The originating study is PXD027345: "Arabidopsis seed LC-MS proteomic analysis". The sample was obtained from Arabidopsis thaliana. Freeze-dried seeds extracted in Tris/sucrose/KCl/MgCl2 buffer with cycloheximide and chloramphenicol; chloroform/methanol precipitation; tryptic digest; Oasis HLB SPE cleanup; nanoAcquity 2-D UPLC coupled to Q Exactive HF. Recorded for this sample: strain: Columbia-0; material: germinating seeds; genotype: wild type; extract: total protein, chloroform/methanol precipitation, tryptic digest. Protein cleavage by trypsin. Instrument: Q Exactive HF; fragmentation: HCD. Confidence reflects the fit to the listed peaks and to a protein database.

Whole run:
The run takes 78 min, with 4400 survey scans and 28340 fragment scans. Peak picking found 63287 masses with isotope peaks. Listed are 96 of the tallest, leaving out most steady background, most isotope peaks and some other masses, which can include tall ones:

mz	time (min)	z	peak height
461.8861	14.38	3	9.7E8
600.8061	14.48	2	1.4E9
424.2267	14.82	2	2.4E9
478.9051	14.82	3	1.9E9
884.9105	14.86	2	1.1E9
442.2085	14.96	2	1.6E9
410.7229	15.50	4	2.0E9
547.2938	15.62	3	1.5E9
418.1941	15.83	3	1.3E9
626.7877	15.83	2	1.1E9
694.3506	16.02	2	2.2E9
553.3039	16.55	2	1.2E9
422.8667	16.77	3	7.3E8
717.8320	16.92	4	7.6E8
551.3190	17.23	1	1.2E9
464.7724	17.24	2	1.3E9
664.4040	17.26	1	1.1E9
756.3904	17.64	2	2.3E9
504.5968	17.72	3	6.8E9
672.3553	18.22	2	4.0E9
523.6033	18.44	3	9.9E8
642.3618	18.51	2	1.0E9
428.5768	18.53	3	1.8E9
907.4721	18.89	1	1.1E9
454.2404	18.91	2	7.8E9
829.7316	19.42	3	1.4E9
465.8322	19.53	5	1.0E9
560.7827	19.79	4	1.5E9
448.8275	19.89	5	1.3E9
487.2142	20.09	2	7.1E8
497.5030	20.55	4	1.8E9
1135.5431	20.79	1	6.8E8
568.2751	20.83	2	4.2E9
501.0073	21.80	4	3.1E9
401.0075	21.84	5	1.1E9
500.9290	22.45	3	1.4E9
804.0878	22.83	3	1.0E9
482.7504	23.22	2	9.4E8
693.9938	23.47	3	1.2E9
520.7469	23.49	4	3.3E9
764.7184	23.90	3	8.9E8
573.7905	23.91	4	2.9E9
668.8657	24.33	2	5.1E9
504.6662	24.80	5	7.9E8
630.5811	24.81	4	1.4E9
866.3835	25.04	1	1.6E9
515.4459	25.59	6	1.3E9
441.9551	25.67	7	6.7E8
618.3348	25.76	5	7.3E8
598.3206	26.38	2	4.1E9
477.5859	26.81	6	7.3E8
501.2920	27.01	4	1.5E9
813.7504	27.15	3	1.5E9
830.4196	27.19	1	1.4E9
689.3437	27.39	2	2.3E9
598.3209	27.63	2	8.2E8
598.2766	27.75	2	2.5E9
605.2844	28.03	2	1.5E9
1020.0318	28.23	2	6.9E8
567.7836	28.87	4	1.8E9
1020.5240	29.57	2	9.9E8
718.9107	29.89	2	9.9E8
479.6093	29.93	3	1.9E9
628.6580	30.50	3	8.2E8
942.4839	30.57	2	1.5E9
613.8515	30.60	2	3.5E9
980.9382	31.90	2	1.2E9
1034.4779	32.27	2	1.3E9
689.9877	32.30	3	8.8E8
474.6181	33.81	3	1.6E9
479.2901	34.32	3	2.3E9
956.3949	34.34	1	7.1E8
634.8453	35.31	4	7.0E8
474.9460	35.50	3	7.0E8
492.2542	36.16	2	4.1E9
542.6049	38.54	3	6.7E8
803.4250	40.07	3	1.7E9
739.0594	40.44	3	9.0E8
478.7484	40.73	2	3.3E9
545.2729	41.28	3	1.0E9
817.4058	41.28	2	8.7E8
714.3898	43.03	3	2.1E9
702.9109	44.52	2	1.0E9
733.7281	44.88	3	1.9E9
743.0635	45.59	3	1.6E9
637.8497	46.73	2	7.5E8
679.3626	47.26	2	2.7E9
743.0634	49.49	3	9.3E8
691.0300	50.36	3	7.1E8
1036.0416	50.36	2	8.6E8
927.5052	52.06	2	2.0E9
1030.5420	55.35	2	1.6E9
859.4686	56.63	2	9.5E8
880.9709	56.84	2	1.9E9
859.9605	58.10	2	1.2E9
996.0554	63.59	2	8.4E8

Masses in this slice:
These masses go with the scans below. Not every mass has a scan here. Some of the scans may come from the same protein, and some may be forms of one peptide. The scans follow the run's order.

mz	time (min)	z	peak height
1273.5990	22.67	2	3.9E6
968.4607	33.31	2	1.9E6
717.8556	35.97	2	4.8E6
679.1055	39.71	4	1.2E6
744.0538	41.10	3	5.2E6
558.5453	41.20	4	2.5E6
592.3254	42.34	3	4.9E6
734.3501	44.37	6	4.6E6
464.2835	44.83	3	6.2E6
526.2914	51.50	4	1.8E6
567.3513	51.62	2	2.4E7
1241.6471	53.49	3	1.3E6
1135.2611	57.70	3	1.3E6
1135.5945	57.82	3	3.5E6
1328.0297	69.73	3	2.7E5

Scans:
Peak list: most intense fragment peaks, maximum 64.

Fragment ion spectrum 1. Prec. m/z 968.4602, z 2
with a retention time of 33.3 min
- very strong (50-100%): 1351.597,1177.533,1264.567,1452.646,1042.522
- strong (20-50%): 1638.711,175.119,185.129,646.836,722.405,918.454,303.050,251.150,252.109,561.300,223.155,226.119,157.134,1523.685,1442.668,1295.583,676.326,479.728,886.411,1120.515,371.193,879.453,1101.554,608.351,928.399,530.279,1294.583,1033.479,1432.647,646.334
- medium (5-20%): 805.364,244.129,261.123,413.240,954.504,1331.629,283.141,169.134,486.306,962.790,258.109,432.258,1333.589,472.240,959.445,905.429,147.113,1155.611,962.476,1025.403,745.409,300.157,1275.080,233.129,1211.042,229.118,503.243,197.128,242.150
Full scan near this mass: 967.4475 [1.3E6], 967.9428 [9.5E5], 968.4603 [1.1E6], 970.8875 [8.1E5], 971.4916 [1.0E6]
Annotated peaks: y1 +R at 175.119, y4 +SGI at 432.258, y5 +E at 561.300, y6 +D at 676.326, y7 +E at 805.364, y8 +L at 918.454, y9 +D at 1033.479, y10 +S at 1120.515, y11 +G at 1177.533, y12 +S at 1264.567, y13 +S at 1351.597, y14 +T at 1452.646, y15 +A at 1523.685, y16 +D at 1638.711, b2 +AL at 185.129, b4 +ID at 413.240, y13-18 at 1333.589, a2 at 157.134, ID internal at 229.118, IDA internal at 300.157
What it could be:
1. ALIDATSSGSDLEDESGIR (99%)

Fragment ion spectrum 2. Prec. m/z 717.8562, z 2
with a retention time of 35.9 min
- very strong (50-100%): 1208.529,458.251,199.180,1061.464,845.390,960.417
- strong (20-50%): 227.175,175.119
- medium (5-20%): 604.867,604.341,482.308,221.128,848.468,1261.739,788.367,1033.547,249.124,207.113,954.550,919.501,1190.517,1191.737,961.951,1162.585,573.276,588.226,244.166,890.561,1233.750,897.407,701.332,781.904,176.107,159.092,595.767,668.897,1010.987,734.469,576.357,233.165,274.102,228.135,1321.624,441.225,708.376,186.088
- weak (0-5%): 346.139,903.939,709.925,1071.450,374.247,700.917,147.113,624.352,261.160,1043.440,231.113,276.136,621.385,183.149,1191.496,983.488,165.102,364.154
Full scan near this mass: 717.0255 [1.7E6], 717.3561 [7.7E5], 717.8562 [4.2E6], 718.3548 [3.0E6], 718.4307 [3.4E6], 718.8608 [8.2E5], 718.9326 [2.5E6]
Annotated peaks: y1 +R at 175.119, y3 +PW at 458.251, y4 +D at 573.276, y8 at 960.417, y9 +T at 1061.464, y10 +F at 1208.529, y11 +I at 1321.624, b2 +II at 227.175, b3 +F at 374.247, y3-17 at 441.225, y10-18 at 1190.517, y10-17 at 1191.496, y10-18(2+) at 595.767, a2 at 199.180, FT-28 internal at 221.128, FT-18 internal at 231.113, IF-28 internal at 233.165, FT internal at 249.124, IF internal at 261.160, GSE internal at 274.102, Imm-W at 159.092
What it could be:
1. IIFTNGSEDPWR (99%)

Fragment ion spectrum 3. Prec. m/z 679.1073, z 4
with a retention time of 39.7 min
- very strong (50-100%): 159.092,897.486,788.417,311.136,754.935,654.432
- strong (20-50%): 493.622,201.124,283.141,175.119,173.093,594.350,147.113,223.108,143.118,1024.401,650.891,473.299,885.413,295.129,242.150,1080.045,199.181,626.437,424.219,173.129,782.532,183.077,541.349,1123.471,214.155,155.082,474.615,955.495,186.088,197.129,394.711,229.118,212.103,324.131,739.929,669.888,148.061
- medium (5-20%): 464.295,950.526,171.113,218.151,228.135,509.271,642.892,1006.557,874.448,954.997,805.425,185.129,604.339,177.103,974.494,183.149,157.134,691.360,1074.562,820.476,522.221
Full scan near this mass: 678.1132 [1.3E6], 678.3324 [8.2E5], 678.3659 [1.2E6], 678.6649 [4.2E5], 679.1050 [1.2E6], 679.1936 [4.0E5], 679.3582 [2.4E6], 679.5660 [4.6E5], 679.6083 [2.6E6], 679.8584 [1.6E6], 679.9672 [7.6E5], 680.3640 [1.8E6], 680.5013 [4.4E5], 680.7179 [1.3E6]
Annotated peaks: y1 +K at 147.113, y2 +A at 218.151, y5 +KEE at 604.339, y6 +S at 691.360, y7 +P at 788.417, y7(2+) at 394.711, y8 +W at 974.494, y15(2+) at 897.486, y16(2+) +D at 954.997, y18(2+) +SY at 1080.045, b8 at 805.425, y2-17 at 201.124, b2-18 at 183.077, b4-18 at 311.136, b5-18 at 424.219, a2 at 173.093, GAL internal at 242.150, Imm-W at 159.092, y16(2+) 13C at 955.495
What it could be:
1. EAGALLSYDPNLREPLWPSKEEAK (90%)

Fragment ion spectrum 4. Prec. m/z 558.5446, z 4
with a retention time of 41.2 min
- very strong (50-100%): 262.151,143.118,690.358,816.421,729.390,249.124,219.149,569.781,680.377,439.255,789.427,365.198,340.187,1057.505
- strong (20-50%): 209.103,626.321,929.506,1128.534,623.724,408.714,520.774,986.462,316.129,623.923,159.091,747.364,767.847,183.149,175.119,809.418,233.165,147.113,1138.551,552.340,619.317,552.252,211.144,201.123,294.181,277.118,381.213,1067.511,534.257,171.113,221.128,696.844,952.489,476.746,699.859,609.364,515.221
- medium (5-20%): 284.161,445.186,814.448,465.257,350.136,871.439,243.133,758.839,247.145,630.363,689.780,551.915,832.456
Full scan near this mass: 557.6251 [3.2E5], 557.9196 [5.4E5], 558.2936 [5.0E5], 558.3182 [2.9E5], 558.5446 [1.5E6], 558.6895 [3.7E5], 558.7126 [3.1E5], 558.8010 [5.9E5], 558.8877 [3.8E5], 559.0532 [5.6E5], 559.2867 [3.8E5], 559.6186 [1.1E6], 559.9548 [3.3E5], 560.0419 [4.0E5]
Annotated peaks: y1 +R at 175.119, y2 +S at 262.151, y5 +NKD at 619.317, y6 +A at 690.358, y7 +V at 789.427, y8 +Y at 952.489, y8(2+) at 476.746, y9 +D at 1067.511, y9(2+) at 534.257, y10 +A at 1138.551, y10(2+) at 569.781, y11(2+) +L at 626.321, y12(2+) +F at 699.859, b2 +GI at 171.113, b6 at 630.363, b8 +TT at 832.456, b8-18 at 814.448, a2 at 143.118, ADY internal at 350.136
What it could be:
1. GIKPSFTTFLADYVANKDSR selected as M+1 (99%)

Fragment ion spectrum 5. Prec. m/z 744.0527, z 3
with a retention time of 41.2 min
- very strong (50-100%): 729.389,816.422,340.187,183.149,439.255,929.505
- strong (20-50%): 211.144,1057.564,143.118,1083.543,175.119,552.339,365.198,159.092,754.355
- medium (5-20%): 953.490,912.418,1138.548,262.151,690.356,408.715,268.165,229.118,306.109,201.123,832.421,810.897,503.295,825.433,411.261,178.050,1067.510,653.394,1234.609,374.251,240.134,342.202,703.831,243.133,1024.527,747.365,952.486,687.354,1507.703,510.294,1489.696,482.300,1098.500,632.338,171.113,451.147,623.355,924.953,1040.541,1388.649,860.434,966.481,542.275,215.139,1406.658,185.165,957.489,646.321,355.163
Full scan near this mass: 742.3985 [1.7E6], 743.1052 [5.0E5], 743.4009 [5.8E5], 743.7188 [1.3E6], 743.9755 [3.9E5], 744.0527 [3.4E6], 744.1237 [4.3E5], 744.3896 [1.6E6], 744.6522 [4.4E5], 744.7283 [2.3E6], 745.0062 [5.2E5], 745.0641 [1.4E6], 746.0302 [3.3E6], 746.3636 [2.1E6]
Annotated peaks: y1 +R at 175.119, y2 +S at 262.151, y6 at 690.356, y8 +YV at 952.486, y9 +D at 1067.510, y10 +A at 1138.548, y17(2+) at 966.481, y18(3+) +K at 687.354, b2 +GI at 171.113, y11-17 at 1234.609, a2 at 143.118
What it could be:
1. GIKPSFTTFLADYVANKDSR (90%)

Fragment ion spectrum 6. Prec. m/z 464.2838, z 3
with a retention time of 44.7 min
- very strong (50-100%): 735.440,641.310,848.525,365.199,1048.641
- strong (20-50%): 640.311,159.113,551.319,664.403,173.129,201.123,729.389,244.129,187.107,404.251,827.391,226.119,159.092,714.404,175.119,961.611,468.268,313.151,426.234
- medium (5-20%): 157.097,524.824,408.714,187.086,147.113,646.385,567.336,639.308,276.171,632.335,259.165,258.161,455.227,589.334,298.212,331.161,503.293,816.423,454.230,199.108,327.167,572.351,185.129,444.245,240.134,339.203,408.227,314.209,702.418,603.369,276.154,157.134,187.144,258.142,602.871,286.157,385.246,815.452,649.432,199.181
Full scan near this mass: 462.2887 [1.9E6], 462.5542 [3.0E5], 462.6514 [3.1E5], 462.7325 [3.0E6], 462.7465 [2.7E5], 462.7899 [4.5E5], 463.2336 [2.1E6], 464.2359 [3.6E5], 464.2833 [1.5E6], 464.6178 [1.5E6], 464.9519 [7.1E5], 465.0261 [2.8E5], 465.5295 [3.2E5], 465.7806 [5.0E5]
Annotated peaks: y1 +K at 147.113, y2 +E at 276.154, y3 +K at 404.251, y4 +F at 551.319, y5 +L at 664.403, y6 +A at 735.440, y7 +L at 848.525, y8 +L at 961.611, y9 +S at 1048.641, y9(2+) at 524.824, y11(2+) +GV at 602.871, y12(2+) +S at 646.385, b2 +VS at 187.107, b3 +G at 244.129, y2-18 at 258.142, b3-18 at 226.119, a2 at 159.113, GV internal at 157.097, LA-28 internal at 157.134, SL-28 internal at 173.129, LA internal at 185.129, SL internal at 201.123, FK internal at 276.171, LLA internal at 298.212, SLL internal at 314.209, SGVS internal at 331.161, SLLA internal at 385.246, y11(2+) 13C at 603.369
What it could be:
1. VSGVSLLALFKEK (99%)

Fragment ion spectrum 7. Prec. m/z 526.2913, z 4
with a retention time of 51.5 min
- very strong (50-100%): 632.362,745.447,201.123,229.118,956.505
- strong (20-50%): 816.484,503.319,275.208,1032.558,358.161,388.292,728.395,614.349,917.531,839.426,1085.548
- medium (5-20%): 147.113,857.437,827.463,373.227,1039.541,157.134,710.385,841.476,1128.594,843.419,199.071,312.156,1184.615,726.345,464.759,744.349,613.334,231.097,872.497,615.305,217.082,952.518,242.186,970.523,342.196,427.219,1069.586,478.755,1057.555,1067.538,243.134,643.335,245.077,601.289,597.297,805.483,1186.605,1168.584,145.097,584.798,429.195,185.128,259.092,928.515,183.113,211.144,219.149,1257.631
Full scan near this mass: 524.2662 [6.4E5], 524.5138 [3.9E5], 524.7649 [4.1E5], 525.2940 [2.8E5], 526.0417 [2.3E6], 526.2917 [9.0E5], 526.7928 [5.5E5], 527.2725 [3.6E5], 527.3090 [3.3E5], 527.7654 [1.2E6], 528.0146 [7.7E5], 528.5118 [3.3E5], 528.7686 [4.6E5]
Annotated peaks: y1 +K at 147.113, y2 +K at 275.208, y3 +I at 388.292, y4 +D at 503.319, y5 +E at 632.362, y6 +I at 745.447, y6(2+) at 373.227, y7 +A at 816.484, y8 +T at 917.531, y9 +D at 1032.558, y15(2+) at 872.497, b2 +VE at 229.118, b3 +E at 358.161, b6 +TIR at 728.395, b7 +D at 843.419, b8 +I at 956.505, b8(2+) at 478.755, b9 +L at 1069.586, b10 +D at 1184.615, b11(2+) +T at 643.335, b15(2+) at 857.437, y5-18 at 614.349, b6-18 at 710.385, a2 at 201.123, a8 at 928.515, AI-28 internal at 157.134, AI internal at 185.128, DT-18 internal at 199.071, DT internal at 217.082, ET internal at 231.097, IK internal at 242.186, IE internal at 243.134, ED internal at 245.077, EE internal at 259.092, AIED internal at 429.195
What it could be:
1. VEETIRDILDTAIEDIKK selected as M+1 (99%)

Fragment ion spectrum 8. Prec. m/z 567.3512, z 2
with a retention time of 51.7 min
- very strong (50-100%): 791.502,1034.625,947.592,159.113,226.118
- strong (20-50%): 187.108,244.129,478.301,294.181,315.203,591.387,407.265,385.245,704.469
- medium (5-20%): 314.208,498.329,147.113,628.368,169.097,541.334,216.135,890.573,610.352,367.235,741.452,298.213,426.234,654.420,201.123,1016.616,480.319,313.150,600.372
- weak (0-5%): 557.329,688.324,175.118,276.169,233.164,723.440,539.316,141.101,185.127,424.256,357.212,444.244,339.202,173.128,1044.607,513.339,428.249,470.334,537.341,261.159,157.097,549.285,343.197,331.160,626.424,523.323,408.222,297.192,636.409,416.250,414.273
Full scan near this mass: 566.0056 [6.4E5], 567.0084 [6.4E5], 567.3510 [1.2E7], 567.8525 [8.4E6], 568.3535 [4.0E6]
Compared with scan 6, the neutral mass is about 257.14 Da lighter. The peaks in common include that scan's b2, b3 and y1. Moved by the same mass: scan 6's y4 to 294.181 (y2 here), y5 to 407.265 (y3 here), y6 to 478.301 (y4 here), y7 to 591.387 (y5 here), y8 to 704.469 (y6 here).
Annotated peaks: y1 +K at 147.113, y2 +F at 294.181, y3 +L at 407.265, y4 +A at 478.301, y5 +L at 591.387, y6 +L at 704.469, y7 +S at 791.502, y8 +V at 890.573, y9 +G at 947.592, y10 +S at 1034.625, b2 +VS at 187.108, b3 +G at 244.129, b4 +V at 343.197, y2-18 at 276.169, y10-18 at 1016.616, b2-18 at 169.097, b3-18 at 226.118, a2 at 159.113, a3 at 216.135, a4 at 315.203, GV internal at 157.097, SL-28 internal at 173.128, LA internal at 185.127, SL internal at 201.123, LF-28 internal at 233.164, LF internal at 261.159, LLA internal at 298.213, SLL internal at 314.208, SGVS internal at 331.160, GVSL internal at 357.212, SLLA internal at 385.245
What it could be:
1. VSGVSLLALFK (99%)

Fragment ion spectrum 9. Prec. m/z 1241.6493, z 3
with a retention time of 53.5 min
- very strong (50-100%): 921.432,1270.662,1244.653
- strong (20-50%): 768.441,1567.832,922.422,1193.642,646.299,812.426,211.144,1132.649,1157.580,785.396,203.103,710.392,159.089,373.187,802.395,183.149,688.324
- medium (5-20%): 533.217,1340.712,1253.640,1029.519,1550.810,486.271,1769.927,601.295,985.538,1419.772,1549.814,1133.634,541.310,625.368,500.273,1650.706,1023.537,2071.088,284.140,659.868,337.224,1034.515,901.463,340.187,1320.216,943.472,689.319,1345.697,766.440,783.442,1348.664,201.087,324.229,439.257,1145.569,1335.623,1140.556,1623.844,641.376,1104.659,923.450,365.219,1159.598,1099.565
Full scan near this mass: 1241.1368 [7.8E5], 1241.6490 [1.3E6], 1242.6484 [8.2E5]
Annotated peaks: y21(2+) at 1193.642, b5 at 500.273, b13 at 1335.623
What it could be:
1. AVLDTLTEAGYSNKTTTTRVM[+15.9949]IQSTNSSVLIDFK selected as M+2 (30%)

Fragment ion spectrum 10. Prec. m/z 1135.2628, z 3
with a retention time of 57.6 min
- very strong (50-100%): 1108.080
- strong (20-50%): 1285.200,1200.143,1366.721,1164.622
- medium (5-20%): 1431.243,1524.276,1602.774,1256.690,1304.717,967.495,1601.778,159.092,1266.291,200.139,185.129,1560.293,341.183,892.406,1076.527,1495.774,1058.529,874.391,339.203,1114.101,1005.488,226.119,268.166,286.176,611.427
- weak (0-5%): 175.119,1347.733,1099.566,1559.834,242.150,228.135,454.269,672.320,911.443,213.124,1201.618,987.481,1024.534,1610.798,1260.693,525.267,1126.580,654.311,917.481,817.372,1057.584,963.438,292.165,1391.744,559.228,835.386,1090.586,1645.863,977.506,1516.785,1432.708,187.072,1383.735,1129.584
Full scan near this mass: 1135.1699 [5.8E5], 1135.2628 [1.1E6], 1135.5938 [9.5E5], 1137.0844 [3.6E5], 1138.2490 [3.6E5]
Annotated peaks: y1 +R at 175.119, y13 at 1304.717, y15 +PD at 1516.785, y18(2+) +TC[+57.0215]R at 967.495, y21(2+) +PAI at 1108.080, y22(2+) +I at 1164.622, y23(2+) +A at 1200.143, y24(2+) +L at 1256.690, y25(2+) +G at 1285.200, y26(2+) +Y at 1366.721, y27(2+) +E at 1431.243, y28(2+) +E at 1495.774, y29(2+) +G at 1524.276, b2 +IA at 185.129, b3 +T at 286.176, b7 at 672.320, b8 +Y at 835.386, b9 +G at 892.406, b10 +L at 1005.488, b11 +A at 1076.527, y21-17(2+) at 1099.566, b3-18 at 268.166, b4-18 at 339.203, b6-18 at 525.267, b7-18 at 654.311, b8-18 at 817.372, b9-18 at 874.391, b10-18 at 987.481, b11-18 at 1058.529, parent-17(3+) at 1129.584, GE internal at 187.072, IN-28 internal at 200.139, IN internal at 228.135, GLA internal at 242.150
What it could be:
1. IATAGEEYGLAIPAITC[+57.0215]RPDSTLGSVINSLASR (99%)

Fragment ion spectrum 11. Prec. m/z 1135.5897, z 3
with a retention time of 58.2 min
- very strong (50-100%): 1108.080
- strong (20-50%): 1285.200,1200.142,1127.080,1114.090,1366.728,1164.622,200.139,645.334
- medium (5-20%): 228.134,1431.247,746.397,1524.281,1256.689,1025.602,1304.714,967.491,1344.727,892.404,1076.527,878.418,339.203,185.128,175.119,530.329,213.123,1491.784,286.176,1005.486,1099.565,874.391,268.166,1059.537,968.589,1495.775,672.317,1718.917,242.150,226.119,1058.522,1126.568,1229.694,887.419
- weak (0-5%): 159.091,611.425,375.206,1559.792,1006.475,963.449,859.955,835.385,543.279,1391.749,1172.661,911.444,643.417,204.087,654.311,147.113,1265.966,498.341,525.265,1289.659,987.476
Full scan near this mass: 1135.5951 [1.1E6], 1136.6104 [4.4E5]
Annotated peaks: y1 +R at 175.119, y13 at 1304.714, y18(2+) at 967.491, y21(2+) +PAI at 1108.080, y22(2+) +I at 1164.622, y23(2+) +A at 1200.142, y24(2+) +L at 1256.689, y25(2+) +G at 1285.200, y26(2+) +Y at 1366.728, y27(2+) +E at 1431.247, y28(2+) +E at 1495.775, y29(2+) +G at 1524.281, y30(2+) +A at 1559.792, b2 +IA at 185.128, b3 +T at 286.176, b6 +AGE at 543.279, b7 +E at 672.317, b8 +Y at 835.385, b9 +G at 892.404, b10 +L at 1005.486, b11 +A at 1076.527, y21-17(2+) at 1099.565, b3-18 at 268.166, b4-18 at 339.203, b6-18 at 525.265, b7-18 at 654.311, b9-18 at 874.391, b10-18 at 987.476, b11-18 at 1058.522, IN-28 internal at 200.139, IN internal at 228.134, GLA internal at 242.150
What it could be:
1. IATAGEEYGLAIPAITC[+57.0215]RPDSTLGSVINSLASR selected as M+1 (90%)

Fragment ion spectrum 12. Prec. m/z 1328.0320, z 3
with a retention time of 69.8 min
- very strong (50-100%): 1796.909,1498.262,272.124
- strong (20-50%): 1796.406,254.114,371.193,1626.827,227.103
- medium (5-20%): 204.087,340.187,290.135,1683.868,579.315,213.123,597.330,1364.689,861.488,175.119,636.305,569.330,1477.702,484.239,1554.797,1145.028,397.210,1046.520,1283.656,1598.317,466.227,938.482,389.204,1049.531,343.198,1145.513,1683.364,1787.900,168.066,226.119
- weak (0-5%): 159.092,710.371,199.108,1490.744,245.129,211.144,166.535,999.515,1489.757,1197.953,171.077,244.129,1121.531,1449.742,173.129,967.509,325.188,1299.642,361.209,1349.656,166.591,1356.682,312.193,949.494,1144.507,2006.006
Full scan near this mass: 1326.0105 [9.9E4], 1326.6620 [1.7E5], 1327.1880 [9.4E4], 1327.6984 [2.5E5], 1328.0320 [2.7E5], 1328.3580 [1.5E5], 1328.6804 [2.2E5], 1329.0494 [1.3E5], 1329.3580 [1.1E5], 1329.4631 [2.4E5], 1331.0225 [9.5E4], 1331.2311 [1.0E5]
Annotated peaks: y1 +R at 175.119, y5 at 636.305, y9 at 1046.520, y23(2+) at 1364.689, y25(2+) +GI at 1449.742, y26(2+) +P at 1498.262, y27(2+) +L at 1554.797, y28(2+) +S at 1598.317, y29(2+) +G at 1626.827, y30(2+) +I at 1683.364, y32(2+) +PE at 1796.406, b3 +STT at 290.135, b4 +V at 389.204, y8-18(2+) at 466.227, y26-17(2+) at 1489.757, y32-17(2+) at 1787.900, b2-18 at 171.077, b3-18 at 272.124, b4-18 at 371.193, b7-18 at 710.371, b10-18 at 967.509, PE-28 internal at 199.108, LP internal at 211.144, PE internal at 227.103, IQT-18 internal at 325.188, PEI internal at 340.187, IQT internal at 343.198, PEIGS internal at 484.239, Imm-W at 159.092, y30(2+) 13C at 1683.868, y32(2+) 13C at 1796.909
What it could be:
1. STTVPEIGSLPGIYSFSLAWSEIQTLRPAIENPYSR selected as M+2 (90%)

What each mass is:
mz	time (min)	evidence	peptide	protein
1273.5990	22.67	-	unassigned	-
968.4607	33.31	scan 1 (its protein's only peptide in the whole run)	ALIDATSSGSDLEDESGIR	Aspartyl aminopeptidase-like protein (Q8LF32) (rests on one peptide)
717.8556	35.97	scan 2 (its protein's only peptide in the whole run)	IIFTNGSEDPWR	EDA2 (rests on one peptide)
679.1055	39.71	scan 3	EAGALLSYDPNLREPLWPSKEEAK	At2g31390
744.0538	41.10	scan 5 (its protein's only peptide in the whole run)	GIKPSFTTFLADYVANKDSR	At5g02050 (Q9LZM6) (rests on one peptide)
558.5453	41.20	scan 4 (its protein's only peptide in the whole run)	GIKPSFTTFLADYVANKDSR selected as M+1	At5g02050 (Q9LZM6) (rests on one peptide)
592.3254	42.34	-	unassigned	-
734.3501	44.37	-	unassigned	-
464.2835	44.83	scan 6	VSGVSLLALFKEK	RPS23A (or a close relative)
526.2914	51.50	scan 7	VEETIRDILDTAIEDIKK selected as M+1	GDPDL4
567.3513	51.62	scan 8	VSGVSLLALFK	RPS23A (or a close relative)
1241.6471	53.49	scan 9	AVLDTLTEAGYSNKTTTTRVM[+15.9949]IQSTNSSVLIDFK selected as M+2 (only a guess)	GDPDL4, if the peptide is right
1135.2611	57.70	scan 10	IATAGEEYGLAIPAITC[+57.0215]RPDSTLGSVINSLASR	CBSCBS2
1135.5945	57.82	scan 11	IATAGEEYGLAIPAITC[+57.0215]RPDSTLGSVINSLASR selected as M+1	CBSCBS2
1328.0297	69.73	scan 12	STTVPEIGSLPGIYSFSLAWSEIQTLRPAIENPYSR selected as M+2	GDPDL4

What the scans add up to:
- Scans 6 and 8: 2 peptides of Small ribosomal subunit protein uS12z (RPS23A, Q9SF35). These scans cover residues 124-136 of its 142 residues. Each could also come from a close relative.
- Scans 7 and 12: 2 peptides of Glycerophosphodiester phosphodiesterase GDPDL4 (GDPDL4, Q9FJ62). These scans cover residues 431-466 and 566-583 of its 766 residues. Scan 9 may belong here too.